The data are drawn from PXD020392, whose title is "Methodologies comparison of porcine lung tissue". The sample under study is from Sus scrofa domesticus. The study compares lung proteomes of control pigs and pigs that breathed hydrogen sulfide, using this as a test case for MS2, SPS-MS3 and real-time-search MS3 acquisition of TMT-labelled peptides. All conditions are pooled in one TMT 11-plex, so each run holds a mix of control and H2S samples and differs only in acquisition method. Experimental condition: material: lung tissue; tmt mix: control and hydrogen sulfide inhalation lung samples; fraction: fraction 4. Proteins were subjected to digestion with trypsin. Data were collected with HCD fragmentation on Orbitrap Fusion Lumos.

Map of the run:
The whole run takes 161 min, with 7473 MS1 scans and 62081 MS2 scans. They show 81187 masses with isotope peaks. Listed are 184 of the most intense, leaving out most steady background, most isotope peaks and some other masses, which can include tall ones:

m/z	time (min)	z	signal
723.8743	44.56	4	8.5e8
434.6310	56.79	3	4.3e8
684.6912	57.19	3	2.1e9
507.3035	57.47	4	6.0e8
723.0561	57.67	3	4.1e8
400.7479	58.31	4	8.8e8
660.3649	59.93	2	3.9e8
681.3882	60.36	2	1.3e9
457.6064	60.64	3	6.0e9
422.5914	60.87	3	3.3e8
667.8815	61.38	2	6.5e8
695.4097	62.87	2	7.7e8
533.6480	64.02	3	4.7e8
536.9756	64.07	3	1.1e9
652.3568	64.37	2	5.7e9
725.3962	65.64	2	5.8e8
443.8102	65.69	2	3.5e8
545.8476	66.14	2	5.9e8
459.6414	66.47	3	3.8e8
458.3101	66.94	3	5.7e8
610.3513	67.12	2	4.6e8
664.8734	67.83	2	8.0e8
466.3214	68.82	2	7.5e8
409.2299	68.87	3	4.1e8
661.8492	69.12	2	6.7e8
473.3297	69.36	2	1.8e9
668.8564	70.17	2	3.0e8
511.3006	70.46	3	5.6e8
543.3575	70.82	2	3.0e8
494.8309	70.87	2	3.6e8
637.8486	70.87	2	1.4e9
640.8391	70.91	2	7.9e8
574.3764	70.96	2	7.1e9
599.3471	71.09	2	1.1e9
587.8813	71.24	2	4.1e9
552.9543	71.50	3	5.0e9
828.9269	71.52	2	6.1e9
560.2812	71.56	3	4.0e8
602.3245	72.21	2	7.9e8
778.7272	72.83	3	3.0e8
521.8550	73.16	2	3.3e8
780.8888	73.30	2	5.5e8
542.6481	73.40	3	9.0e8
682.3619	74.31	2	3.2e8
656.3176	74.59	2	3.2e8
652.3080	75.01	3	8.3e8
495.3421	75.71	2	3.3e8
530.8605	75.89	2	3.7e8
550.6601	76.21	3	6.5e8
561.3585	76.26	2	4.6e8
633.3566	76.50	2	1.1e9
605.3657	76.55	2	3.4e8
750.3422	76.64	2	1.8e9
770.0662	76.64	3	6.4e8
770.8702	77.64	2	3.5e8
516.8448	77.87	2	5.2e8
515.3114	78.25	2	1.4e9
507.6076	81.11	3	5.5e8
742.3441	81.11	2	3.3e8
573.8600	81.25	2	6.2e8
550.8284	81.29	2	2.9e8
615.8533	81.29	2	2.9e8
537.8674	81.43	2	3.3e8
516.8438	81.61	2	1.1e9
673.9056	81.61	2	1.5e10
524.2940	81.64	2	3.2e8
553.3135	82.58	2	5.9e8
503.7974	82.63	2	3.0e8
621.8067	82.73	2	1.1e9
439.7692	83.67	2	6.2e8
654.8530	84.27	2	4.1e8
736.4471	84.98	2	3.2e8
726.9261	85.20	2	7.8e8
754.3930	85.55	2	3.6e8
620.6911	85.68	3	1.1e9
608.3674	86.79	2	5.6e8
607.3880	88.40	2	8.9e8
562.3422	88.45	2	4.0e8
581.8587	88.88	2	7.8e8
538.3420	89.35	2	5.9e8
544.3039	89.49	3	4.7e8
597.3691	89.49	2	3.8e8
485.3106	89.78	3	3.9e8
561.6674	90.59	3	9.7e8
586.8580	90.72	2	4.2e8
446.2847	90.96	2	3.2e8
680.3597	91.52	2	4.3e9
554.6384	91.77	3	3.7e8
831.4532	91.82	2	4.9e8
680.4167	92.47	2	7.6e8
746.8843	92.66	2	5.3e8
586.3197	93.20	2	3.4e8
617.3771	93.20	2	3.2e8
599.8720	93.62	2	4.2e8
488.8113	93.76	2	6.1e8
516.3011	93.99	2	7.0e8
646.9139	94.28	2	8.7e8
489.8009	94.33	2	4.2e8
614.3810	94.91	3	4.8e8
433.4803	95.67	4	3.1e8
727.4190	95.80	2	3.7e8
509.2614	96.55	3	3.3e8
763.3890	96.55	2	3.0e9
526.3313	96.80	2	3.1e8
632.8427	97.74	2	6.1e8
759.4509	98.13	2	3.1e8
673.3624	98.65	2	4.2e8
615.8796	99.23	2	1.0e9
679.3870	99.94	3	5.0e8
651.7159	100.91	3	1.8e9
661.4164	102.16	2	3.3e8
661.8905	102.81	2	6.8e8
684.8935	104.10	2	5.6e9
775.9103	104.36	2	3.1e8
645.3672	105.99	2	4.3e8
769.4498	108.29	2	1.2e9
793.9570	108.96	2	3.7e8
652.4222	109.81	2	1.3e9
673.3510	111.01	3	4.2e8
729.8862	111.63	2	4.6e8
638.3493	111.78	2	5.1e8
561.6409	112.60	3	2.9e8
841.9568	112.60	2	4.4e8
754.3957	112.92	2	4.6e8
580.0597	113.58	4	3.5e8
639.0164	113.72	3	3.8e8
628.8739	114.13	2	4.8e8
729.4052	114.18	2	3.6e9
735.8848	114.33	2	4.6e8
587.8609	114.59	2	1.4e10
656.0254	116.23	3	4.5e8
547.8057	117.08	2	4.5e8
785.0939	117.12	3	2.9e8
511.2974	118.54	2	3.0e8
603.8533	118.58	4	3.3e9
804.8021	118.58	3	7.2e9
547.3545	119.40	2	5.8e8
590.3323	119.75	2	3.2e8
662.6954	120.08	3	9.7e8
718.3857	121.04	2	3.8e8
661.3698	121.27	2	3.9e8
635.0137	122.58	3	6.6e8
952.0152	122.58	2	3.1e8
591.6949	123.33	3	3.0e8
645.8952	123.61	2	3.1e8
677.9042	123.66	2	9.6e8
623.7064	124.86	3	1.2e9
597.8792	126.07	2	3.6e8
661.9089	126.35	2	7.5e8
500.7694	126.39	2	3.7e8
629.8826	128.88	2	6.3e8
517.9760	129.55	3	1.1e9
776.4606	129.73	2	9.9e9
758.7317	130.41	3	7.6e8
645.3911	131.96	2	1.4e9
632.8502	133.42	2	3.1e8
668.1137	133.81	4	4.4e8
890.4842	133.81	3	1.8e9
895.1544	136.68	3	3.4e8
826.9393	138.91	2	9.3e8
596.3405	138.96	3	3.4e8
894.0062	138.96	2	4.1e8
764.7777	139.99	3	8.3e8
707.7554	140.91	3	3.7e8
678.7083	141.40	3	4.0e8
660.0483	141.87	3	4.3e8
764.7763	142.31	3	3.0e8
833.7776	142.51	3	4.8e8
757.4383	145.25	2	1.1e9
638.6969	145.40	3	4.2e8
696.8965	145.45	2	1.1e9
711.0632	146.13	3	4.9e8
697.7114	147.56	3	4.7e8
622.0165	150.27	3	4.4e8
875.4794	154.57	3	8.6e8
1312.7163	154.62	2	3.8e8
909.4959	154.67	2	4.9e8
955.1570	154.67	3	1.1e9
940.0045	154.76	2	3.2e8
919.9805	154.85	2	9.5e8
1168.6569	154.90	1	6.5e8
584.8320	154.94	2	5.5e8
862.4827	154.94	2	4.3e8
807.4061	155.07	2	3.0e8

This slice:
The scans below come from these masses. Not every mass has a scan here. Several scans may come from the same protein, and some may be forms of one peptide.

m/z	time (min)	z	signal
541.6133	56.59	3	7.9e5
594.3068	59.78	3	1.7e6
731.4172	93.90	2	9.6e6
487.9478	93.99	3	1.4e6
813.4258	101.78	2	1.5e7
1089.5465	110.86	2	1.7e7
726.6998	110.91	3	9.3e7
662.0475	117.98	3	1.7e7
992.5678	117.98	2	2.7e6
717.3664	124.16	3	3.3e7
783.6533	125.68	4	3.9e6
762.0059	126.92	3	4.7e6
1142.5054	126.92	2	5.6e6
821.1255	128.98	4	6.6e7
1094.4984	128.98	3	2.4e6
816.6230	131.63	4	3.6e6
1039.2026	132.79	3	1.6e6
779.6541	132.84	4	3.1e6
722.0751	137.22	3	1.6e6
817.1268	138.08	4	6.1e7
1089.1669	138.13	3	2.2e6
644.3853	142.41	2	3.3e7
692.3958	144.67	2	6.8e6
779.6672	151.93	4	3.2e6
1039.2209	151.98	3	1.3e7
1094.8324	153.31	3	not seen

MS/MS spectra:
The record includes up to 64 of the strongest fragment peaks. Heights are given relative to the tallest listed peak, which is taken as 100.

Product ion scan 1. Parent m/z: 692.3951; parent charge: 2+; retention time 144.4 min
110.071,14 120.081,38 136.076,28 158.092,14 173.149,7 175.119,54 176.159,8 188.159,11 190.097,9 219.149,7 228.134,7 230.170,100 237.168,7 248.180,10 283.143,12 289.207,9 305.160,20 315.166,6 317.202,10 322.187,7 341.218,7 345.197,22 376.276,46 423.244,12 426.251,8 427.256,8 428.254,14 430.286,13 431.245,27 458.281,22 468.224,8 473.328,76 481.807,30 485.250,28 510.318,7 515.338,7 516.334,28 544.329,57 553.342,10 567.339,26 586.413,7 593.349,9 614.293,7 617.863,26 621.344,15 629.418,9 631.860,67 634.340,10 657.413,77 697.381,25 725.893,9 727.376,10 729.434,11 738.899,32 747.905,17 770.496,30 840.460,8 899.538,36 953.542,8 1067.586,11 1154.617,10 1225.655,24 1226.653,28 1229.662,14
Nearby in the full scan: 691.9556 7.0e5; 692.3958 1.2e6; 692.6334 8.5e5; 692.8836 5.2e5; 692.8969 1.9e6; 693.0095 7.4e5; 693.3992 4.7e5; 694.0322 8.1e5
Peaks accounted for: y1 +R at 175.119; y2 +F at 322.187; y3 +Y at 485.250; y4 +E at 614.293; y5 +I at 727.376; y6 +L at 840.460; y7 +L at 953.542; y8 +N at 1067.586; b1 +(tmt)-S at 317.202; b2 +N at 431.245; b3 +L at 544.329; b4 +L at 657.413; b5 +I at 770.496; b6 +E at 899.538; y1-NH3 at 158.092; y2-NH3 at 305.160; y3-NH3 at 468.224; a1 at 289.207; a3 at 516.334; a4 at 629.418; internal NLL at 341.218; immonium F at 120.081; immonium Y at 136.076; cleaved tag at 230.170
Top hit: (tmt)-SNLLIEYFR (prob. 0.99)

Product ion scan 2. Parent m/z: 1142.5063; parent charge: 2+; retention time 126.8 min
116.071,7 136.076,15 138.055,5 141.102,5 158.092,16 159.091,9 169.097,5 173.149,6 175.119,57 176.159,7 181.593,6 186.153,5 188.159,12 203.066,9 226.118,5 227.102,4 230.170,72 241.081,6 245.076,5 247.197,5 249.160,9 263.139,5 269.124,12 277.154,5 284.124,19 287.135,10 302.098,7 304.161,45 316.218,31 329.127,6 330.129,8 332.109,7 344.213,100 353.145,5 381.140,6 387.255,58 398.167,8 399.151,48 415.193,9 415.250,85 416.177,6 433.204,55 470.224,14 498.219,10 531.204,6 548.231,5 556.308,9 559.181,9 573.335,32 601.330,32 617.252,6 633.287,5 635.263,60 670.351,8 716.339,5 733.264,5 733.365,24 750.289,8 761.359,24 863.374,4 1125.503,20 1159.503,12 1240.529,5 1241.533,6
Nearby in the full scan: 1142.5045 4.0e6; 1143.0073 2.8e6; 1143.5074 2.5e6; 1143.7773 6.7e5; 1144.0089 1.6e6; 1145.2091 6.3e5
Peaks accounted for: y1 +R at 175.119; y2 +E at 304.161; y3 +E at 433.204; y4 +D at 548.231; y5 +S at 635.263; y6 +D at 750.289; y7 +L at 863.374; y9 +VY at 1125.503; y10 +D at 1240.529; b1 +(tmt)-N at 344.213; b2 +A at 415.250; b3 +W at 601.330; b4 +C(cam) at 761.359; b8 at 1159.503; y1-NH3 at 158.092; y2-NH3 at 287.135; y3-H2O at 415.193; y3-NH3 at 416.177; y4-NH3 at 531.204; y5-H2O at 617.252; y6-NH3 at 733.264; a1 at 316.218; a2 at 387.255; a3 at 573.335; a4 at 733.365; internal PA-CO at 141.102; internal PA at 169.097; internal DS at 203.066; internal DE at 245.076; internal YL-CO at 249.160; internal VY at 263.139; internal YL at 277.154; internal PAD at 284.124; internal ADD at 302.098; internal C(cam)PA at 329.127; internal DDV at 330.129; internal SDE at 332.109; internal PADD at 399.151; internal PADDV at 498.219; immonium Y at 136.076; immonium W at 159.091; cleaved tag at 230.170; y10 13C at 1241.533
Top hit: (tmt)-NAWC(cam)PADDVYLDSDEER (prob. 0.99)

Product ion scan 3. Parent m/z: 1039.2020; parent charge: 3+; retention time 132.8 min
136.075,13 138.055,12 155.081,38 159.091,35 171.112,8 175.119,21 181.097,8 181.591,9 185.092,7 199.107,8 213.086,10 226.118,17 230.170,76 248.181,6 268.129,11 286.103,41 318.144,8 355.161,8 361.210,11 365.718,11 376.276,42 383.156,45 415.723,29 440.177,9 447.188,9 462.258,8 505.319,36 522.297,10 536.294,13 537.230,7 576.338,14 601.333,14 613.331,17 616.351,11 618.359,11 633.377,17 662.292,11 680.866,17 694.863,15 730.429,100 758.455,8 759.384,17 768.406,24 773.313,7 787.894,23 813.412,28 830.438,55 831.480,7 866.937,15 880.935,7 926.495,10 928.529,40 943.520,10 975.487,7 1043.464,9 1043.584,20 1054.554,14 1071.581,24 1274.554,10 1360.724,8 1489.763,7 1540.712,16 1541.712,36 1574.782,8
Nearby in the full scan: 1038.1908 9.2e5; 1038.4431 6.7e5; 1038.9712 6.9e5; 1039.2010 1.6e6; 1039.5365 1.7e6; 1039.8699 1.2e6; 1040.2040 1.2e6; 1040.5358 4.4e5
Peaks accounted for: y1 +K(tmt) at 376.276; y2 +E at 505.319; y3 +Q at 633.377; y4 +P at 730.429; y4++ at 365.718; y5 +T at 831.480; y6 +P at 928.529; b1 +(tmt)-M at 361.210; b2 +T at 462.258; b3 +R at 618.359; b5 +PD at 830.438; b5++ at 415.723; b6 +L at 943.520; b7 +Q at 1071.581; b7++ at 536.294; b9++ +PG at 613.331; b10++ +Y at 694.863; b11++ +E at 759.384; b12 +G at 1574.782; b12++ at 787.894; b13++ +W at 880.935; y3-NH3 at 616.351; b3-NH3 at 601.333; b5-NH3 at 813.412; b6-NH3 at 926.495; b7-NH3 at 1054.554; a7 at 1043.584; internal PG at 155.081; internal PT-CO at 171.112; internal PT-H2O at 181.097; internal PD-CO at 185.092; internal PT at 199.107; internal PD at 213.086; internal QP at 226.118; internal PGY at 318.144; internal PQE at 355.161; internal PGYE at 447.188; immonium Y at 136.075; immonium W at 159.091; cleaved tag at 230.170
Top hit: (tmt)-MTRPDLQPGYEGWQALDPTPQEK(tmt) (prob. 0.99)

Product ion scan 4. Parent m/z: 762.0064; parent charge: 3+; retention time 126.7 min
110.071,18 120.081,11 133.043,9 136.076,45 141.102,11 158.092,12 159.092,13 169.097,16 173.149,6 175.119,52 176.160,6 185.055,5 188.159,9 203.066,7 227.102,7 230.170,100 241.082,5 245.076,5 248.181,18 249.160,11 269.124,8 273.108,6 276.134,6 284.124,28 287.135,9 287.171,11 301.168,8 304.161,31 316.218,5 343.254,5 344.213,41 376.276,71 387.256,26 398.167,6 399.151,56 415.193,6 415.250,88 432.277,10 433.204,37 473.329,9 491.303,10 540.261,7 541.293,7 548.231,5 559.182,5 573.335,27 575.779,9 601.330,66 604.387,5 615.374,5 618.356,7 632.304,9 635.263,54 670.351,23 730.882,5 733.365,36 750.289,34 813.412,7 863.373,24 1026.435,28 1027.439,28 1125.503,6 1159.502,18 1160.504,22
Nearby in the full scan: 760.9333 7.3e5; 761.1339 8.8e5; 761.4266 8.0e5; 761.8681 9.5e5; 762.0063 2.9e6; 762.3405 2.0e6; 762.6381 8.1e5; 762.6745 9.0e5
Same neutral mass as scan 2, at another charge and at about the same time. Recurring here: that scan's y1, y2, y3, y4, y5, y6, y7 and y9.
Peaks accounted for: y1 +R at 175.119; y2 +E at 304.161; y3 +E at 433.204; y4 +D at 548.231; y5 +S at 635.263; y6 +D at 750.289; y7 +L at 863.373; y8 +Y at 1026.435; y9 +V at 1125.503; b1 +(tmt)-N at 344.213; b2 +A at 415.250; b3 +W at 601.330; b8 at 1159.502; y1-NH3 at 158.092; y2-NH3 at 287.135; y3-H2O at 415.193; a1 at 316.218; a2 at 387.256; a3 at 573.335; internal PA-CO at 141.102; internal PA at 169.097; internal DS-H2O at 185.055; internal DS at 203.066; internal DE at 245.076; internal PAD at 284.124; internal PADD at 399.151; immonium C(cam) at 133.043; immonium Y at 136.076; immonium W at 159.092; cleaved tag at 230.170; y8 13C at 1027.439; b8 13C at 1160.504
Top hit: (tmt)-NAWC(cam)PADDVYLDSDEER (prob. 0.99)

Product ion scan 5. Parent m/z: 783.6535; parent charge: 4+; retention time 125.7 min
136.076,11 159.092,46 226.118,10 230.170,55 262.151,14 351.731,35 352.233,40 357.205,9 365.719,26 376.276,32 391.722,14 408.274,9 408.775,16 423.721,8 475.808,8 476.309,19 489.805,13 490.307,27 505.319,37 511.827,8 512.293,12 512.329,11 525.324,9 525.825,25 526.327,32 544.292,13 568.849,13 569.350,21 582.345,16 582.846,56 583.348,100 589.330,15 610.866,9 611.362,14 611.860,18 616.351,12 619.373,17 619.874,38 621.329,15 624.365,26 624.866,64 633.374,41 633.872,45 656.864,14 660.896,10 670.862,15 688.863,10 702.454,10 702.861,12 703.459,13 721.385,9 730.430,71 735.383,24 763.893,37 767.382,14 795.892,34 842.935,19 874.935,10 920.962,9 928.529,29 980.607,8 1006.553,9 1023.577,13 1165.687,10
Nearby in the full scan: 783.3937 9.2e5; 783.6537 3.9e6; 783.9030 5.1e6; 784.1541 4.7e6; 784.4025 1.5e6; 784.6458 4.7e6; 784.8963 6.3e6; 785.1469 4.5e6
Against scan 3, the neutral mass is about 16.00 Da heavier. The peaks in common include scan 3's y1, y2, y3, y4, y4++ and y6. Shifted by that mass, divided by the ion's charge: scan 3's b5++ to 423.721, b7++ to 544.292, b9++ to 621.329, b10++ to 702.861, b11++ to 767.382.
Peaks accounted for: y1 +K(tmt) at 376.276; y2 +E at 505.319; y3 +Q at 633.374; y4 +P at 730.430; y4++ at 365.719; y6 +PT at 928.529; b5++ at 423.721; b7++ +LQ at 544.292; b9++ +PG at 621.329; b10++ +Y at 702.861; b11++ +E at 767.382; b12++ +G at 795.892; y3-NH3 at 616.351; b4-H2O++ at 357.205; immonium Y at 136.076; immonium W at 159.092; cleaved tag at 230.170
Top hit: (tmt)-MTRP(ox)DLQPGYEGWQALDPTPQEK(tmt) (prob. 0.65); or (tmt)-M(ox)TRPDLQPGYEGWQALDPTPQEK(tmt) (prob. 0.30)
Too few site-determining ions to place the modification firmly.

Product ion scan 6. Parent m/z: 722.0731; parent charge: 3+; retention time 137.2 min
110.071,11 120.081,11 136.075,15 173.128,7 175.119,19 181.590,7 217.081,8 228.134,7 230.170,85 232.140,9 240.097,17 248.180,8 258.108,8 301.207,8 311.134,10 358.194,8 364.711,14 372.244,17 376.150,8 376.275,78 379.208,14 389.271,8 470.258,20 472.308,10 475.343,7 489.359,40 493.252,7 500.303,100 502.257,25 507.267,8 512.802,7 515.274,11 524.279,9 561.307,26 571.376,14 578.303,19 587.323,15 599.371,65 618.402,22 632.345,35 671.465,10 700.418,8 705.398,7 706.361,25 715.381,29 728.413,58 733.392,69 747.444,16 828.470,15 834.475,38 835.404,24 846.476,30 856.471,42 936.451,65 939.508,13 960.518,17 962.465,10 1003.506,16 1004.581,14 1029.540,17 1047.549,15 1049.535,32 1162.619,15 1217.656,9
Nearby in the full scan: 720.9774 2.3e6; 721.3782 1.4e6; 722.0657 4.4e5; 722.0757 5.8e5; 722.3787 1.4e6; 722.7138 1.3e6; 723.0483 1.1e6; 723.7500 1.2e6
Peaks accounted for: y1 +K(tmt) at 376.275; y2 +L at 489.359; y3 +E at 618.402; y4 +E at 747.444; y5 +S at 834.475; y7 +GI at 1004.581; b3 +(tmt)-TTE at 561.307; b4 +A at 632.345; b5 +T at 733.392; b6 +L at 846.476; b7 +N at 960.518; b8 +S at 1047.549; b10 +LG at 1217.656; b5-H2O at 715.381; b6-H2O at 828.470; b8-H2O at 1029.540; a5 at 705.398; cleaved tag at 230.170
Top hit: (tmt)-TTEATLNSLGISEELK(tmt) (prob. 0.99)
Looks chimeric with: (tmt)-AAQVEQM(ox)LLTEQAQFGR [z=3] - y1 at 175.119; y2 at 232.140; b2 at 372.244; y3 at 379.208; b3 at 500.303; y4 at 507.267; y5 at 578.303; b4 at 599.371; y6 at 706.361; b5 at 728.413; y7 at 835.404; b6 at 856.471; y8 at 936.451; b7 at 1003.506; y9 at 1049.535; y10 at 1162.619

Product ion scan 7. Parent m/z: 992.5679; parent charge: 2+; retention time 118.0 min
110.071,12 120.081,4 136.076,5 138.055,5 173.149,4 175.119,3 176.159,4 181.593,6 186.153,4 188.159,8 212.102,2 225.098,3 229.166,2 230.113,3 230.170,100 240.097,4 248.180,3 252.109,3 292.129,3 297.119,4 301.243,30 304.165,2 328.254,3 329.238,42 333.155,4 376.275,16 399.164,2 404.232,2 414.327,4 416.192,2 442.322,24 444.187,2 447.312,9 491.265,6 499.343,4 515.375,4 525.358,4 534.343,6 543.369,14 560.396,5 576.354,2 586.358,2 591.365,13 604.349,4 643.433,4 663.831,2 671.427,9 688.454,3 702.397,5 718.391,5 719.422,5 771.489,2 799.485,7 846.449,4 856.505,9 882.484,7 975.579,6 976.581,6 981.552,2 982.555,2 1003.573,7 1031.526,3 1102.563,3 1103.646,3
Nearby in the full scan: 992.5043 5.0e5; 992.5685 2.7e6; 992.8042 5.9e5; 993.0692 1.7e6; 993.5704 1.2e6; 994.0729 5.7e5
Peaks accounted for: y1 +K(tmt) at 376.275; y2 +A at 447.312; y3 +S at 534.343; y4 +G at 591.365; y5 +Q at 719.422; y6 +Y at 882.484; y7 +V at 981.552; b1 +(tmt)-V at 329.238; b2 +L at 442.322; b3 +T at 543.369; b4 +Q at 671.427; b5 +Q at 799.485; b6 +G at 856.505; b7 +F at 1003.573; y5-NH3 at 702.397; b3-H2O at 525.358; a1 at 301.243; a2 at 414.327; a3 at 515.375; a4 at 643.433; a5 at 771.489; a7 at 975.579; internal TQ-H2O at 212.102; internal TQ at 230.113; internal YQ at 292.129; internal GFV at 304.165; internal QGF at 333.155; immonium F at 120.081; immonium Y at 136.076; cleaved tag at 230.170; a7 13C at 976.581; y7 13C at 982.555
Top hit: (tmt)-VLTQQGFVYQGSAK(tmt) (prob. 0.99)

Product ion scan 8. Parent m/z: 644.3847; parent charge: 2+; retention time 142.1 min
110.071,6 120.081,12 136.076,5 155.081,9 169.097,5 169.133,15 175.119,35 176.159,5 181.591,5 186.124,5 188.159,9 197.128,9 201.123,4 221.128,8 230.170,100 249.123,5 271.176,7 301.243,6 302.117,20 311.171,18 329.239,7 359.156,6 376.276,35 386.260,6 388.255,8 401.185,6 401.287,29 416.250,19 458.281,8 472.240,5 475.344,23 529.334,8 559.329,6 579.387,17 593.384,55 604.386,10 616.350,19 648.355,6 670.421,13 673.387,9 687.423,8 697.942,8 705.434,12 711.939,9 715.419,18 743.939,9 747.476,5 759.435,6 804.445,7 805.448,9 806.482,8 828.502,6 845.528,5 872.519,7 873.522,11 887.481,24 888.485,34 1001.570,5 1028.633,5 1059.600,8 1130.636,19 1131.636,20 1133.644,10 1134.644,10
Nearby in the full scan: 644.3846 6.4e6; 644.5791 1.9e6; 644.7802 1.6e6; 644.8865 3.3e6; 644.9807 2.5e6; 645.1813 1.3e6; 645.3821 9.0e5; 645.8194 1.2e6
Peaks accounted for: y1 +R at 175.119; y3 +IL at 401.287; y7 at 759.435; y8 +I at 872.519; b1 +(tmt)-W at 416.250; b2 +I at 529.334; b4 +GS at 673.387; b6 +VD at 887.481; y2-NH3 at 271.176; a1 at 388.255; cleaved tag at 230.170
Top hit: (tmt)-WIGSVDILR (prob. 0.98)

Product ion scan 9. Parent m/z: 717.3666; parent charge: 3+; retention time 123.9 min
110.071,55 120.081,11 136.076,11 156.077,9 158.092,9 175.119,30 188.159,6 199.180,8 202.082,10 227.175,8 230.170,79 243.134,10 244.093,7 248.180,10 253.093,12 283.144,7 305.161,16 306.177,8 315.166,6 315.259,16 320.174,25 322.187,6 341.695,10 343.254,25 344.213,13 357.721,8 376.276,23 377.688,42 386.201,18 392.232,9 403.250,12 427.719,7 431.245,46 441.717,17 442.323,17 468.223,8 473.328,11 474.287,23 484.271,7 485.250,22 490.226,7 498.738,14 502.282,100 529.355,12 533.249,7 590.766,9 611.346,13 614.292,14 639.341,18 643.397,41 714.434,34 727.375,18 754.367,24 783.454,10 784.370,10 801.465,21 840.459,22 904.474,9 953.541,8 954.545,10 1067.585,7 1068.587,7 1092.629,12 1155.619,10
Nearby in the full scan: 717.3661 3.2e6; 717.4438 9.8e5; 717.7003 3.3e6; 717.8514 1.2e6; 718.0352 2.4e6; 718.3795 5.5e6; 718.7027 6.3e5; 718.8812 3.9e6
Relative to scan 1, this peptide measures about 766.30 Da heavier. Shared peaks include scan 1's y1, y2, y3, y4, y5, y6, y7 and y8.
Peaks accounted for: y1 +R at 175.119; y2 +F at 322.187; y3 +Y at 485.250; y4 +E at 614.292; y5 +I at 727.375; y6 +L at 840.459; y7 +L at 953.541; y8 +N at 1067.585; b1 +(tmt)-N at 344.213; b2 +S at 431.245; b3 +A at 502.282; b4 +H at 639.341; b4++ at 320.174; b5 +D at 754.367; b5++ at 377.688; b6++ +Q at 441.717; b7++ +N at 498.738; y1-NH3 at 158.092; y2-NH3 at 305.161; y3-NH3 at 468.223; b3-H2O at 484.271; b7-NH3++ at 490.226; b8-H2O++ at 533.249; b9-NH3++ at 590.766; a2 at 403.250; a3 at 474.287; a4 at 611.346; internal LL-CO at 199.180; internal NS at 202.082; internal LL at 227.175; internal IE at 243.134; internal DQ at 244.093; internal HD at 253.093; internal SNL at 315.166; immonium H at 110.071; immonium F at 120.081; immonium Y at 136.076; cleaved tag at 230.170; y8 13C at 1068.587
Top hit: (tmt)-NSAHDQNSNLLIEYFR (prob. 0.99)

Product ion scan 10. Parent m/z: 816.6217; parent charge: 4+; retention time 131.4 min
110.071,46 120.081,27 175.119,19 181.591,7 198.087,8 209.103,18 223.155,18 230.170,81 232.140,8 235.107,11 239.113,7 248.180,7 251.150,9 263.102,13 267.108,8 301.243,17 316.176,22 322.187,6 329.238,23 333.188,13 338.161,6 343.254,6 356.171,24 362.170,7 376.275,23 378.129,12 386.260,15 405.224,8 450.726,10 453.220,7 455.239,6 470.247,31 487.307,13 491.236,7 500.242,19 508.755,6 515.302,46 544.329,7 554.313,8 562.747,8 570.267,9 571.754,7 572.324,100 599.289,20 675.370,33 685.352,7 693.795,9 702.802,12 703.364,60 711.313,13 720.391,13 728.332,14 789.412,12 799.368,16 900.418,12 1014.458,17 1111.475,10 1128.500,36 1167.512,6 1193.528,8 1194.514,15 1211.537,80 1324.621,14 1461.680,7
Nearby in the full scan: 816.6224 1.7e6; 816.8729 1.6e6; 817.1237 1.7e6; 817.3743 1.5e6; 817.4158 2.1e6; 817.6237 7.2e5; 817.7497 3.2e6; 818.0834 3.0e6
Peaks accounted for: y1 +R at 175.119; y2 +G at 232.140; y3 +T at 333.188; y4 +H at 470.247; y5 +E at 599.289; y6 +E at 728.332; y7 +A at 799.368; y8 +T at 900.418; y9 +N at 1014.458; y10 +N at 1128.500; y11 +T(-h2o) at 1211.537; y12 +I at 1324.621; y13 +H at 1461.680; b1 +(tmt)-V at 329.238; b2 +G at 386.260; b3 +E at 515.302; b4 +G at 572.324; b5 +M at 703.364; y4-NH3 at 453.220; y10-NH3 at 1111.475; y11-H2O at 1193.528; y11-NH3 at 1194.514; b4-H2O at 554.313; b5-H2O at 685.352; a1 at 301.243; a3 at 487.307; a4 at 544.329; a5 at 675.370; internal T(-h2o)N at 198.087; internal AH at 209.103; internal HI-CO at 223.155; internal DF-CO at 235.107; internal HT at 239.113; internal HI at 251.150; internal DF at 263.102; internal EH at 267.108; internal AHI at 322.187; internal FAH at 356.171; internal FDV at 362.170; internal DFD at 378.129; internal AHIT(-h2o) at 405.224; internal VFAH at 455.239; immonium H at 110.071; immonium F at 120.081; cleaved tag at 230.170
Top hit: (tmt)-VGEGMNM(ox)GSDFDVFAHIT(-h2o)NNTAEEHTGR (prob. 0.90)

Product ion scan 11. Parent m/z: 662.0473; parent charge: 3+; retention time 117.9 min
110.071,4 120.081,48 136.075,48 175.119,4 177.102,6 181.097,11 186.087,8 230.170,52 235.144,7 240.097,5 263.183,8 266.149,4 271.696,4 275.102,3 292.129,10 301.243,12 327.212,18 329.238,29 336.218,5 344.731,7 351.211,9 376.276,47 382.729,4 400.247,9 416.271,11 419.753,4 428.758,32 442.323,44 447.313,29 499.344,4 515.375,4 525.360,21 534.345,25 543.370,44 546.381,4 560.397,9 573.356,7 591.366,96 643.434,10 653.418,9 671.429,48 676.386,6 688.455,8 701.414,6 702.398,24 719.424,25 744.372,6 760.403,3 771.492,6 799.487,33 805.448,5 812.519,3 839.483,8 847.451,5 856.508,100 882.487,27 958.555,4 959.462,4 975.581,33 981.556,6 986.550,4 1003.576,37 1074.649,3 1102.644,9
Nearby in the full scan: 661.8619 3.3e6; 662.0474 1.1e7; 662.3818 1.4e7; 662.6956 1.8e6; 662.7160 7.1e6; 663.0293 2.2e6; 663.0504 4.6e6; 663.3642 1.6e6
The same neutral mass as scan 7, in a different charge state and at about the same time. Shared peaks include that scan's b7, y1, y2, y3, y4, y5, y6 and y7.
Peaks accounted for: y1 +K(tmt) at 376.276; y2 +A at 447.313; y3 +S at 534.345; y4 +G at 591.366; y5 +Q at 719.424; y6 +Y at 882.487; y7 +V at 981.556; b1 +(tmt)-V at 329.238; b2 +L at 442.323; b3 +T at 543.370; b4 +Q at 671.429; b5 +Q at 799.487; b6 +G at 856.508; b7 +F at 1003.576; b8 +V at 1102.644; y4-H2O at 573.356; y5-H2O at 701.414; y5-NH3 at 702.398; y5-H2O++ at 351.211; b3-H2O at 525.360; b4-H2O at 653.418; b6-NH3 at 839.483; b7-NH3 at 986.550; a1 at 301.243; a3 at 515.375; a4 at 643.434; a5 at 771.492; a7 at 975.581; a8 at 1074.649; internal QG at 186.087; internal YQ at 292.129; immonium F at 120.081; immonium Y at 136.075; cleaved tag at 230.170
Top hit: (tmt)-VLTQQGFVYQGSAK(tmt) (prob. 0.99)

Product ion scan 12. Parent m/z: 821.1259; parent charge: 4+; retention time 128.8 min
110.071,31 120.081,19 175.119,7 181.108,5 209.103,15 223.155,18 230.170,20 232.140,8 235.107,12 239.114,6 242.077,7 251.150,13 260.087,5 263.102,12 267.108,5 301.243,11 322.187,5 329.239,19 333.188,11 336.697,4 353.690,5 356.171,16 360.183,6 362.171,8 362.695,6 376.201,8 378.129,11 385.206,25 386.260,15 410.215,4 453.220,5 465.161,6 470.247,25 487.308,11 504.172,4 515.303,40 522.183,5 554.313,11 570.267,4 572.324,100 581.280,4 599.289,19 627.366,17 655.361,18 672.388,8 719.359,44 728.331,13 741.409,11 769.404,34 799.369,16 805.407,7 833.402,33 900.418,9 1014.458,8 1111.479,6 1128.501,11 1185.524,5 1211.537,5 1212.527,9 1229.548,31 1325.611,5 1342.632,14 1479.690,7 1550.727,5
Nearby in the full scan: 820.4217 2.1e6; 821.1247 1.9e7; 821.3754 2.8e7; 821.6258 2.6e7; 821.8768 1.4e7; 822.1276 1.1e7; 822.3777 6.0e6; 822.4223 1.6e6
Compared with scan 10, the neutral mass is about 18.02 Da heavier. The peaks in common include that scan's y3, y4, y5, y6, y7, y8, y9 and y10. Shifted by that mass: that scan's y11 to 1229.548, y12 to 1342.632, y13 to 1479.690.
Peaks accounted for: y1 +R at 175.119; y2 +G at 232.140; y3 +T at 333.188; y4 +H at 470.247; y5 +E at 599.289; y6 +E at 728.331; y7 +A at 799.369; y8 +T at 900.418; y9 +N at 1014.458; y10 +N at 1128.501; y11 +T at 1229.548; y12 +I at 1342.632; y13 +H at 1479.690; y14 +A at 1550.727; b1 +(tmt)-V at 329.239; b2 +G at 386.260; b3 +E at 515.303; b4 +G at 572.324; b5 +M(ox) at 719.359; b6 +N at 833.402; y4-NH3 at 453.220; y5-H2O at 581.280; y10-NH3 at 1111.479; y11-H2O at 1211.537; y11-NH3 at 1212.527; y12-NH3 at 1325.611; b4-H2O at 554.313; b5-CH4SO at 655.361; b6-CH4SO at 769.404; a1 at 301.243; a3 at 487.308; a6 at 805.407; internal AH-CO at 181.108; internal AH at 209.103; internal HI-CO at 223.155; internal DF-CO at 235.107; internal HT at 239.114; internal GSD-H2O at 242.077; internal HI at 251.150; internal GSD at 260.087; internal DF at 263.102; internal EH at 267.108; internal AHI at 322.187; internal FAH at 356.171; internal FDV at 362.171; internal DFD at 378.129; internal SDFD at 465.161; immonium H at 110.071; immonium F at 120.081; cleaved tag at 230.170
Top hit: (tmt)-VGEGM(ox)NMGSDFDVFAHITNNTAEEHTGR (prob. 0.99)

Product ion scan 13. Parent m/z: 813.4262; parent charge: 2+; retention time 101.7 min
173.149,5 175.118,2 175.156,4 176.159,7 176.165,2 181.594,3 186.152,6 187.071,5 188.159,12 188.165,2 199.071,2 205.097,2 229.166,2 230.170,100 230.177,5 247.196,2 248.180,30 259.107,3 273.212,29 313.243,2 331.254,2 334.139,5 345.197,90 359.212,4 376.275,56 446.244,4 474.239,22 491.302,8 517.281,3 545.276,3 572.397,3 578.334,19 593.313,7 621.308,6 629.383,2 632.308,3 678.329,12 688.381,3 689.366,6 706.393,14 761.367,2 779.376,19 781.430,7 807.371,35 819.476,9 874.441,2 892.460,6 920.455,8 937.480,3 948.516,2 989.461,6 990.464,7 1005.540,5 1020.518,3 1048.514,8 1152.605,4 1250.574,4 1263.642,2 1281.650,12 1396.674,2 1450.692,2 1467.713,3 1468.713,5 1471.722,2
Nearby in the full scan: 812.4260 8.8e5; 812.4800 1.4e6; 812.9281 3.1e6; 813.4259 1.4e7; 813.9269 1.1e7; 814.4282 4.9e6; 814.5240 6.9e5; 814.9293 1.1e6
Peaks accounted for: y1 +K(tmt) at 376.275; y2 +D at 491.302; y3 +S at 578.334; y4 +Q at 706.393; y5 +I at 819.476; y6 +E at 948.516; y7 +G at 1005.540; y8 +F at 1152.605; y9 +E at 1281.650; b1 +(tmt)-N(deam) at 345.197; b2 +E at 474.239; b3 +F at 621.308; b4 +G at 678.329; b5 +E at 807.371; b6 +I at 920.455; b7 +Q at 1048.514; b9 +SD at 1250.574; y4-H2O at 688.381; y4-NH3 at 689.366; y9-H2O at 1263.642; a2 at 446.244; a3 at 593.313; a5 at 779.376; a6 at 892.460; a7 at 1020.518; internal GE at 187.071; internal FG at 205.097; internal EFG at 334.139; cleaved tag at 230.170
Top hit: (tmt)-N(deam)EFGEIQSDK(tmt) (prob. 0.99)

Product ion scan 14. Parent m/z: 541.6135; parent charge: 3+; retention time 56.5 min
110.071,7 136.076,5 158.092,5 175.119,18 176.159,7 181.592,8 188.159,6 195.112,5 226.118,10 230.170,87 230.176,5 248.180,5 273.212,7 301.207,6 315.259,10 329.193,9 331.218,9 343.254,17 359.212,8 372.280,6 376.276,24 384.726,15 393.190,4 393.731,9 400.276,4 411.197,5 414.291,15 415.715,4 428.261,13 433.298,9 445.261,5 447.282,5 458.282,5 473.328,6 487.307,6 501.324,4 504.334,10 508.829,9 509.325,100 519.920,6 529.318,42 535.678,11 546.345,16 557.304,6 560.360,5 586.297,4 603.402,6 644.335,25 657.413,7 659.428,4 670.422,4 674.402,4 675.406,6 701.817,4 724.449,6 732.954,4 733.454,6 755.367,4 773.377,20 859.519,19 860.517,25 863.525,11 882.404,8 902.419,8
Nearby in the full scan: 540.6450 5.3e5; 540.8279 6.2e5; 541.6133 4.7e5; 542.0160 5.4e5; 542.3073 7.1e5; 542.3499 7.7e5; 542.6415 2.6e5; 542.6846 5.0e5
Peaks accounted for: y1 +R at 175.119; y3 +AM(ox) at 393.190; y11++ at 755.367; b4 at 657.413; b5++ +E at 393.731; y1-NH3 at 158.092; y3-CH4SO at 329.193; y4-CH4SO at 428.261; y5-CH4SO at 557.304; y6-CH4SO at 644.335; y7-CH4SO at 773.377; y8-CH4SO at 902.419; b5-H2O++ at 384.726; cleaved tag at 230.170
Top hit: LADK(tmt)EESEVAM(ox)R (prob. 0.45); or anything else (prob. 0.55)

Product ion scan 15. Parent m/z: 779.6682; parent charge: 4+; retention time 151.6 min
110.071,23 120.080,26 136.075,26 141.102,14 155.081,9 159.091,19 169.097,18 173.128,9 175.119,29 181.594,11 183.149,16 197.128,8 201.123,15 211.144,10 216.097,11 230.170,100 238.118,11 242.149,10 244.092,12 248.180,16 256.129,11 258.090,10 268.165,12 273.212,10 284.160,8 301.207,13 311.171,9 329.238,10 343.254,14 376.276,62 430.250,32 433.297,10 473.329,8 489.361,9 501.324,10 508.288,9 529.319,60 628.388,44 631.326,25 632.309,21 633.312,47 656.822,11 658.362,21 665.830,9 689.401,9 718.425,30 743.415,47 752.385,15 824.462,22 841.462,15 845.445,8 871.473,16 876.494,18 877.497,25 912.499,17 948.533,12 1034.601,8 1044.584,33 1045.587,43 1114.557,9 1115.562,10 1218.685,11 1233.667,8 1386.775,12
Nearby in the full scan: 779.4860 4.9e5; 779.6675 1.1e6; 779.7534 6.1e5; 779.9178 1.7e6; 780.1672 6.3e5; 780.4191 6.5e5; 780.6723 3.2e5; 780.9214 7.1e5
Peaks accounted for: y1 +R at 175.119; y4 +GLY at 508.288; y6 +PI at 718.425; y8 +SA at 876.494; y10 +PA at 1044.584; b1 +(tmt)-A at 301.207; b2 +E at 430.250; b3 +V at 529.319; b4 +V at 628.388; b5 +D at 743.415; b6 +Q at 871.473; b8 +QD at 1114.557; a1 at 273.212; a3 at 501.324; internal PAS-H2O at 238.118; internal PAS at 256.129; internal PIG at 268.165; immonium Y at 136.075; cleaved tag at 230.170; y10 13C at 1045.587; b8 13C at 1115.562
Top hit: (tmt)-AEVVDQQDNTLSLQLSTPASAPIGLYR (prob. 0.90)

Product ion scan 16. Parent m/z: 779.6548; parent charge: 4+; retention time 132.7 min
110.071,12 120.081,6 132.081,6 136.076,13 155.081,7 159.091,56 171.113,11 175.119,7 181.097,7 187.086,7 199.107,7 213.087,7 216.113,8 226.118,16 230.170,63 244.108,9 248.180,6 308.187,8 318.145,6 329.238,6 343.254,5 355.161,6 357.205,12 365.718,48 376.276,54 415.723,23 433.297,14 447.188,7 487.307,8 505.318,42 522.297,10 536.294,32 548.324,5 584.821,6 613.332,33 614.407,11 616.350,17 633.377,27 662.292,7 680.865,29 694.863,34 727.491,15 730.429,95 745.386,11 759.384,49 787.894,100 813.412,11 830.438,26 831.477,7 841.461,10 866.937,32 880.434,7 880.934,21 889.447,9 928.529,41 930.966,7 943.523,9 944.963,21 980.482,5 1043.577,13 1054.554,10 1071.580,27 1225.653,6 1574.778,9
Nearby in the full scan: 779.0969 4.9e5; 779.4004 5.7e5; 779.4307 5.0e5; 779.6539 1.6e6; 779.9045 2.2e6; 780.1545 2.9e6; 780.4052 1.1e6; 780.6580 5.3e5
The same neutral mass as scan 3, at another charge and at about the same time. The peaks in common include scan 3's b13++, y1, y2, y3, y4, y4++, y5 and y6.
Peaks accounted for: y1 +K(tmt) at 376.276; y2 +E at 505.318; y3 +Q at 633.377; y4 +P at 730.429; y4++ at 365.718; y5 +T at 831.477; y6 +P at 928.529; b5 at 830.438; b5++ at 415.723; b6 +L at 943.523; b7 +Q at 1071.580; b7++ at 536.294; b8++ +P at 584.821; b9 +G at 1225.653; b9++ at 613.332; b10++ +Y at 694.863; b11++ +E at 759.384; b12 +G at 1574.778; b12++ at 787.894; b13++ +W at 880.934; b14++ +Q at 944.963; b15++ +A at 980.482; y2-H2O at 487.307; y3-NH3 at 616.350; y3-H2O++ at 308.187; y4-NH3++ at 357.205; b5-NH3 at 813.412; b7-NH3 at 1054.554; internal PG at 155.081; internal PT-CO at 171.113; internal PT-H2O at 181.097; internal PT at 199.107; internal PD at 213.087; internal GW-CO at 216.113; internal QP at 226.118; internal GW at 244.108; internal PGY at 318.145; internal PQE at 355.161; internal PGYE at 447.188; immonium Y at 136.076; immonium W at 159.091; cleaved tag at 230.170
Top hit: (tmt)-MTRPDLQPGYEGWQALDPTPQEK(tmt) (prob. 0.99)

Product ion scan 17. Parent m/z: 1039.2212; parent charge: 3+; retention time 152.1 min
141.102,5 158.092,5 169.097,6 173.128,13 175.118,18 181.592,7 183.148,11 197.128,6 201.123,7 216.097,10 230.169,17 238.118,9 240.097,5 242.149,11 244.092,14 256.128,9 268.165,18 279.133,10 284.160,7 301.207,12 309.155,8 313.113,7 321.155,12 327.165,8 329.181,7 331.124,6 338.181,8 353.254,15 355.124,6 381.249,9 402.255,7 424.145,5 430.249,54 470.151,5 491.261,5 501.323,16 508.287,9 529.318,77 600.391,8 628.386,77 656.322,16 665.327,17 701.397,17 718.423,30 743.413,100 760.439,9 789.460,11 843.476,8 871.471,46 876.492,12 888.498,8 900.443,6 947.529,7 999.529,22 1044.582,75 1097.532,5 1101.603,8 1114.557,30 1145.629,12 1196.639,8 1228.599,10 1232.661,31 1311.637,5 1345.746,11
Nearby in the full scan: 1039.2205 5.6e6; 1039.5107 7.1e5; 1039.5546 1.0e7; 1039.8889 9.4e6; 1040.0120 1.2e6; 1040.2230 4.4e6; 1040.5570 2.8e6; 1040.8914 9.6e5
The same neutral mass as scan 15, at another charge and at about the same time. Shared peaks include scan 15's b5, b6, b8, y1, y4, y6, y8 and y10.
Peaks accounted for: y1 +R at 175.118; y2 +Y at 338.181; y4 +GL at 508.287; y6 +PI at 718.423; y7 +A at 789.460; y8 +S at 876.492; y9 +A at 947.529; y10 +P at 1044.582; y11 +T at 1145.629; y12 +S at 1232.661; y13 +L at 1345.746; b1 +(tmt)-A at 301.207; b2 +E at 430.249; b3 +V at 529.318; b4 +V at 628.386; b5 +D at 743.413; b6 +Q at 871.471; b7 +Q at 999.529; b8 +D at 1114.557; b9 +N at 1228.599; y1-NH3 at 158.092; y2-NH3 at 321.155; y4-NH3 at 491.261; y6-NH3 at 701.397; b8-NH3 at 1097.532; b10-H2O at 1311.637; a2 at 402.255; a3 at 501.323; a4 at 600.391; a6 at 843.476; internal PA-CO at 141.102; internal PA at 169.097; internal LS-CO at 173.128; internal LS at 201.123; internal NT at 216.097; internal PAS-H2O at 238.118; internal LQ at 242.149; internal DQ at 244.092; internal PAS at 256.128; internal PIG at 268.165; internal DNT-H2O at 313.113; internal PASA at 327.165; internal NTL at 329.181; internal DNT at 331.124; internal PIGL at 381.249; cleaved tag at 230.169
Top hit: (tmt)-AEVVDQQDNTLSLQLSTPASAPIGLYR (prob. 0.99)

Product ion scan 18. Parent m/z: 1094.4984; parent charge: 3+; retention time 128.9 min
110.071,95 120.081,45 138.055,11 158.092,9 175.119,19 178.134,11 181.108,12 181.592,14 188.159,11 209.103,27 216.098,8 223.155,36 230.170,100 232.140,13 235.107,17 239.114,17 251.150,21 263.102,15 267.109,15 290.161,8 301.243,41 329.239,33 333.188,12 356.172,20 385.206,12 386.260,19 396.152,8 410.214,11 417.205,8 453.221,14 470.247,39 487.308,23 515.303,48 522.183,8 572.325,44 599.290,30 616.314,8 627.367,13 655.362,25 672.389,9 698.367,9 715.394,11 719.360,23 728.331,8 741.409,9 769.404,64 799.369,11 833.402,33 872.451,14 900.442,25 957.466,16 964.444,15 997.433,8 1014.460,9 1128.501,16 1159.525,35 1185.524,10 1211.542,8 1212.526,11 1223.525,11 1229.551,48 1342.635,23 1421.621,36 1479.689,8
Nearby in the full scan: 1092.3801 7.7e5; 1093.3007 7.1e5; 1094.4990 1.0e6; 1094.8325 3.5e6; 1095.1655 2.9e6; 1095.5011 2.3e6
The same neutral mass as scan 12, in a different charge state and at about the same time. The peaks in common include scan 12's y5, y6, y7, y9, y10, y11, y12 and y13.
Peaks accounted for: y1 +R at 175.119; y2 +G at 232.140; y3 +T at 333.188; y4 +H at 470.247; y5 +E at 599.290; y6 +E at 728.331; y7 +A at 799.369; y9 +NT at 1014.460; y10 +N at 1128.501; y11 +T at 1229.551; y12 +I at 1342.635; y13 +H at 1479.689; y21++ at 1159.525; b1 +(tmt)-V at 329.239; b2 +G at 386.260; b3 +E at 515.303; b4 +G at 572.325; b5 +M(ox) at 719.360; b6 +N at 833.402; b7 +M at 964.444; b10 +GSD at 1223.525; y1-NH3 at 158.092; y4-NH3 at 453.221; y9-NH3 at 997.433; y11-H2O at 1211.542; y11-NH3 at 1212.526; b5-CH4SO at 655.362; b6-CH4SO at 769.404; b7-CH4SO at 900.442; b8-CH4SO at 957.466; b12-CH4SO at 1421.621; a1 at 301.243; a3 at 487.308; internal AH-CO at 181.108; internal AH at 209.103; internal TN at 216.098; internal HI-CO at 223.155; internal DF-CO at 235.107; internal HT at 239.114; internal HI at 251.150; internal DF at 263.102; internal EH at 267.109; internal FAH at 356.172; internal EEH at 396.152; immonium H at 110.071; immonium F at 120.081; cleaved tag at 230.170
Top hit: (tmt)-VGEGM(ox)NMGSDFDVFAHITNNTAEEHTGR (prob. 0.99)

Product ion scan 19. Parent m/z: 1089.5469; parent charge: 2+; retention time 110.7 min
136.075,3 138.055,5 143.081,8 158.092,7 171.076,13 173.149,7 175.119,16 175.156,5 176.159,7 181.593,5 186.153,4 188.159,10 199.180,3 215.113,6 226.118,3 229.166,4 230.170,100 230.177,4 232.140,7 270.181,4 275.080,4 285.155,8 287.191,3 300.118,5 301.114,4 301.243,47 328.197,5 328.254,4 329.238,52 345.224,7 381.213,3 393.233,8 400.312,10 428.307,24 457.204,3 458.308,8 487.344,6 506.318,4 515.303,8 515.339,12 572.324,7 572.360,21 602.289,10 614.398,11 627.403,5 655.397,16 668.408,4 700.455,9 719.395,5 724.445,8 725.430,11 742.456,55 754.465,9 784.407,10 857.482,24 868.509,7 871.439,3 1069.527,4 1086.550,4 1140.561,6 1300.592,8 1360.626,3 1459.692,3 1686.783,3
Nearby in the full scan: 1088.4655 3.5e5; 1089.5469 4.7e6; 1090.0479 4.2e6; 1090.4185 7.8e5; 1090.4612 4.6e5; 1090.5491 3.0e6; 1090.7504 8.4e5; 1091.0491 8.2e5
Peaks accounted for: y1 +R at 175.119; y2 +G at 232.140; y3 +L at 345.224; y4 +L at 458.308; y6 +GV at 614.398; y7 +Q at 742.456; y8 +D at 857.482; y10 +ND at 1086.550; y12 +NC(cam) at 1360.626; y13 +V at 1459.692; b1 +(tmt)-V at 329.238; b2 +V at 428.307; b3 +S at 515.339; b4 +G at 572.360; b5 +M(ox) at 719.395; y1-NH3 at 158.092; y2-NH3 at 215.113; y3-NH3 at 328.197; y7-NH3 at 725.430; y10-NH3 at 1069.527; y16-CH4SO at 1686.783; b5-CH4SO at 655.397; b6-CH4SO at 754.465; b7-CH4SO at 868.509; a1 at 301.243; a2 at 400.312; a3 at 487.344; internal GVL at 270.181; internal NC(cam) at 275.080; internal QGV at 285.155; internal DQG at 301.114; cleaved tag at 230.170
Top hit: (tmt)-VVSGM(ox)VNC(cam)NDDQGVLLGR (prob. 0.99)

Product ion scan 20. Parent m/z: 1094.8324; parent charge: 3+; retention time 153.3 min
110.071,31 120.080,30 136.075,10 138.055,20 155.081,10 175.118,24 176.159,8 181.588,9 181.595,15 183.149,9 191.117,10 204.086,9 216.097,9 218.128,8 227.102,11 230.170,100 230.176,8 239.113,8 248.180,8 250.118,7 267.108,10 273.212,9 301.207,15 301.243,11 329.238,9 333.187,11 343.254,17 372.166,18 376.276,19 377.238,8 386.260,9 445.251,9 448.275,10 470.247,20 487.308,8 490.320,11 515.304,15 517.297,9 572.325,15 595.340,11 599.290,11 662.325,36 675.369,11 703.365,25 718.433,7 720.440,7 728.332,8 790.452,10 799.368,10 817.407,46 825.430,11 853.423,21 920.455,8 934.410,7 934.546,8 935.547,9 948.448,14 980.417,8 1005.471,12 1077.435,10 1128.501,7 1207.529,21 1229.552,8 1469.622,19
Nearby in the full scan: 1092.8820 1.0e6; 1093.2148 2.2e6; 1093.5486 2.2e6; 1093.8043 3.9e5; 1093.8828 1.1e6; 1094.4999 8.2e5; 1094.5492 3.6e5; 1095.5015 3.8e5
Peaks accounted for: y1 +R at 175.118; y3 +TG at 333.187; y4 +H at 470.247; y5 +E at 599.290; y6 +E at 728.332; y7 +A at 799.368; y10 +NNT at 1128.501; y11 +T at 1229.552; b1 +(tmt)-V at 329.238; b2 +G at 386.260; b3 +E at 515.304; b4 +G at 572.325; b5 +M at 703.365; b6 +N at 817.407; b7 +M at 948.448; b8 +G at 1005.471; b10 +SD at 1207.529; b12 +FD at 1469.622; a1 at 301.243; a3 at 487.308; a5 at 675.369; a7 at 920.455; internal FAH(ox) at 372.166; immonium H at 110.071; immonium F at 120.080; cleaved tag at 230.170
Top hit: (tmt)-VGEGMNMGSDFDVFAH(ox)ITNNTAEEHTGR at M+1 (prob. 0.99)

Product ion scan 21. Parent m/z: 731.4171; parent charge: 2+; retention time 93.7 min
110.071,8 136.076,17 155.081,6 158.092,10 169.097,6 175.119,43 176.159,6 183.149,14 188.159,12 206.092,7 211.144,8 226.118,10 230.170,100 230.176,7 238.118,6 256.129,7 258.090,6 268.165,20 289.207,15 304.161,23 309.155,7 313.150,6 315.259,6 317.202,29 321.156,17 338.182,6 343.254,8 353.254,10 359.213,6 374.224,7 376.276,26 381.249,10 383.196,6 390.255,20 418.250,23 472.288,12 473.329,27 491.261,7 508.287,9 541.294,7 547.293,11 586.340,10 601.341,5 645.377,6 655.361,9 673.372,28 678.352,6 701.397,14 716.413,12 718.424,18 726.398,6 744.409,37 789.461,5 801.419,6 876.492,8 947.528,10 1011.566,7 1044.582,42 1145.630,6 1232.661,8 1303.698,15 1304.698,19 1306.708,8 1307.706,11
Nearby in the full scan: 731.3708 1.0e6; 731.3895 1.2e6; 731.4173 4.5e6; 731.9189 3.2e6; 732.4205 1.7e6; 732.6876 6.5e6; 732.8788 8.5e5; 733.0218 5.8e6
Relative to scan 17, this peptide measures about 1653.82 Da lighter. The peaks in common include that scan's y2, y4, y6, y7, y8, y9, y10 and y11.
Peaks accounted for: y1 +R at 175.119; y2 +Y at 338.182; y4 +GL at 508.287; y6 +PI at 718.424; y7 +A at 789.461; y8 +S at 876.492; y9 +A at 947.528; y10 +P at 1044.582; y11 +T at 1145.630; b1 +(tmt)-S at 317.202; b2 +T at 418.250; b4 +PA at 586.340; b5 +S at 673.372; b6 +A at 744.409; b9 +PIG at 1011.566; y1-NH3 at 158.092; y2-NH3 at 321.156; y4-NH3 at 491.261; y6-NH3 at 701.397; b5-H2O at 655.361; b6-H2O at 726.398; a1 at 289.207; a2 at 390.255; a5 at 645.377; a6 at 716.413; internal PA at 169.097; internal PI-CO at 183.149; internal PI at 211.144; internal PAS-H2O at 238.118; internal PAS at 256.129; internal PIG at 268.165; internal PIGL at 381.249; immonium Y at 136.076; cleaved tag at 230.170
Top hit: (tmt)-STPASAPIGLYR (prob. 0.99)

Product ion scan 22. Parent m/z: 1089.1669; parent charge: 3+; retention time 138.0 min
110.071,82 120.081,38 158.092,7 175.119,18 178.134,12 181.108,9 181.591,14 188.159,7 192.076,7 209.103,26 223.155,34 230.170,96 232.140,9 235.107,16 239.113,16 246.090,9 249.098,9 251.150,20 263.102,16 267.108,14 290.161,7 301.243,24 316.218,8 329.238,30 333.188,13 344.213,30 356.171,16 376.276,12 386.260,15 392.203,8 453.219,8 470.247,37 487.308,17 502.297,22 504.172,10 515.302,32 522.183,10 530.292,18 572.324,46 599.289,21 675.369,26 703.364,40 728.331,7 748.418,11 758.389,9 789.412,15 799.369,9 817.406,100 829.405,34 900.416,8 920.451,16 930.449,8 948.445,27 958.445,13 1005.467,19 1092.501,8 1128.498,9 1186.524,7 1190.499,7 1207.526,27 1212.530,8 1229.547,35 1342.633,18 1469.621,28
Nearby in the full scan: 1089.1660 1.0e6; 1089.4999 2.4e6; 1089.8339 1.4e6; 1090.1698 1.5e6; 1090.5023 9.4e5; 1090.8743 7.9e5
Relative to scan 18, the neutral mass is about 15.99 Da lighter. Shared peaks include that scan's y3, y4, y5, y6, y7, y10, y11 and y12. Moved by the same mass: scan 18's b5 to 703.364, b6 to 817.406, b7 to 948.445, b10 to 1207.526.
Peaks accounted for: y1 +R at 175.119; y2 +G at 232.140; y3 +T at 333.188; y4 +H at 470.247; y5 +E at 599.289; y6 +E at 728.331; y7 +A at 799.369; y8 +T at 900.416; y10 +NN at 1128.498; y11 +T at 1229.547; y12 +I at 1342.633; b1 +(tmt)-V at 329.238; b2 +G at 386.260; b3 +E at 515.302; b4 +G at 572.324; b5 +M at 703.364; b6 +N at 817.406; b7 +M at 948.445; b8 +G at 1005.467; b9 +S at 1092.501; b10 +D at 1207.526; b12 +FD at 1469.621; y1-NH3 at 158.092; y4-NH3 at 453.219; y11-NH3 at 1212.530; b10-NH3 at 1190.499; a1 at 301.243; a3 at 487.308; a5 at 675.369; a6 at 789.412; a7 at 920.451; internal AH-CO at 181.108; internal AH at 209.103; internal HI-CO at 223.155; internal DF-CO at 235.107; internal HT at 239.113; internal MN at 246.090; internal EH-H2O at 249.098; internal HI at 251.150; internal DF at 263.102; internal EH at 267.108; internal FAH at 356.171; immonium H at 110.071; immonium F at 120.081; cleaved tag at 230.170
Top hit: (tmt)-VGEGMNMGSDFDVFAHITNNTAEEHTGR (prob. 0.99)

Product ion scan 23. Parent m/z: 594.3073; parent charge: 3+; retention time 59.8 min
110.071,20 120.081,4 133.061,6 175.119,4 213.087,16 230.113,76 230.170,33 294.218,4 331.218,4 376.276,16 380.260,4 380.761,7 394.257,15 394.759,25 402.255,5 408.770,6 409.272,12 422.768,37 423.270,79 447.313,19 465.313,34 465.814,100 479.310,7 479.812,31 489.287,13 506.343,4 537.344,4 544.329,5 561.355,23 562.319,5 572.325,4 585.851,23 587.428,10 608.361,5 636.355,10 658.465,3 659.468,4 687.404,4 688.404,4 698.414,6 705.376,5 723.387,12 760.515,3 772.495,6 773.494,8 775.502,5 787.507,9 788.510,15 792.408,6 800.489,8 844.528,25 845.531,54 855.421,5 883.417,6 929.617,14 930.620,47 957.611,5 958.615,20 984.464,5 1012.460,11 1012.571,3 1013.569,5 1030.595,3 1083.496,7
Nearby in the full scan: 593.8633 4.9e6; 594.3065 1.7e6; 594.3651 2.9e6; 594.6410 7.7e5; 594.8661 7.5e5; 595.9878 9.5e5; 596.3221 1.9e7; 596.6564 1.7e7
Peaks accounted for: y1 +K(tmt) at 376.276; y2 +A at 447.313; y3 +N at 561.355; y4 +H at 698.414; b1 +(tmt)-T at 331.218; b2 +A at 402.255; b3 +S at 489.287; b4 +F at 636.355; b5 +S at 723.387; b6 +C(cam) at 883.417; b7 +E at 1012.460; b8 +A at 1083.496; y3-NH3 at 544.329; b5-H2O at 705.376; a4 at 608.361; a6 at 855.421; a7 at 984.464; immonium H at 110.071; immonium F at 120.081; cleaved tag at 230.170
Top hit: (tmt)-TASFSC(cam)EAHNAK(tmt) (prob. 0.99)

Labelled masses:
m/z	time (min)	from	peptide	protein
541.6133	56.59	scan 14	LADK(tmt)EESEVAM(ox)R (only a guess)	TGM2, if the peptide is right
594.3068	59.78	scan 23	(tmt)-TASFSC(cam)EAHNAK(tmt)	AXL
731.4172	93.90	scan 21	(tmt)-STPASAPIGLYR	TGM2
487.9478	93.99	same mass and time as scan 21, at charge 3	(tmt)-STPASAPIGLYR	TGM2
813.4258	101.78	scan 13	(tmt)-N(deam)EFGEIQSDK(tmt)	TGM2
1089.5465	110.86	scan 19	(tmt)-VVSGM(ox)VNC(cam)NDDQGVLLGR	TGM2
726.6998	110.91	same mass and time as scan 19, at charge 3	(tmt)-VVSGM(ox)VNC(cam)NDDQGVLLGR	TGM2
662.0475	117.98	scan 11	(tmt)-VLTQQGFVYQGSAK(tmt)	TGM2
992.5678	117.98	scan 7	(tmt)-VLTQQGFVYQGSAK(tmt)	TGM2
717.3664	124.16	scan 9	(tmt)-NSAHDQNSNLLIEYFR	TGM2
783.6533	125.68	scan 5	(tmt)-MTRP(ox)DLQPGYEGWQALDPTPQEK(tmt) (site uncertain)	TGM2
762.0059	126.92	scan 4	(tmt)-NAWC(cam)PADDVYLDSDEER	TGM2
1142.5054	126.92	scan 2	(tmt)-NAWC(cam)PADDVYLDSDEER	TGM2
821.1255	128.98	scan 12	(tmt)-VGEGM(ox)NMGSDFDVFAHITNNTAEEHTGR	TGM2
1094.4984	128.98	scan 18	(tmt)-VGEGM(ox)NMGSDFDVFAHITNNTAEEHTGR	TGM2
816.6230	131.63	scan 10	(tmt)-VGEGMNM(ox)GSDFDVFAHIT(-h2o)NNTAEEHTGR	TGM2
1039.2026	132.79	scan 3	(tmt)-MTRPDLQPGYEGWQALDPTPQEK(tmt)	TGM2
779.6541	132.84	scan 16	(tmt)-MTRPDLQPGYEGWQALDPTPQEK(tmt)	TGM2
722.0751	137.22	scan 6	(tmt)-TTEATLNSLGISEELK(tmt)	AXL
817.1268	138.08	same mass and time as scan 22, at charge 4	(tmt)-VGEGMNMGSDFDVFAHITNNTAEEHTGR	TGM2
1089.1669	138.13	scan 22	(tmt)-VGEGMNMGSDFDVFAHITNNTAEEHTGR	TGM2
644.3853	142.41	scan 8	(tmt)-WIGSVDILR	TGM2
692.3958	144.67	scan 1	(tmt)-SNLLIEYFR	TGM2
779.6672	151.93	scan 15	(tmt)-AEVVDQQDNTLSLQLSTPASAPIGLYR	TGM2
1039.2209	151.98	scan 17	(tmt)-AEVVDQQDNTLSLQLSTPASAPIGLYR	TGM2
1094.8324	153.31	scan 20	(tmt)-VGEGMNMGSDFDVFAH(ox)ITNNTAEEHTGR at M+1	TGM2

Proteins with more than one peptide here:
- Scans 1, 2, 3, 4, 5, 7, 8, 9, 10, 11, 12, 13, 15, 16, 17, 18, 19, 20, 21 and 22: 11 peptides of Protein-glutamine gamma-glutamyltransferase 2 (TGM2, A0A0B8RZZ6). These scans cover residues 90-116, 140-156, 160-173, 223-240, 254-262, 302-327, 342-364 and 479-506 of its 687 residues. Scan 14 may belong here too.
- Scans 6 and 23: 2 peptides of Tyrosine-protein kinase receptor UFO (AXL, A0A4X1SLL4). These scans cover residues 193-204 and 501-516 of its 887 residues.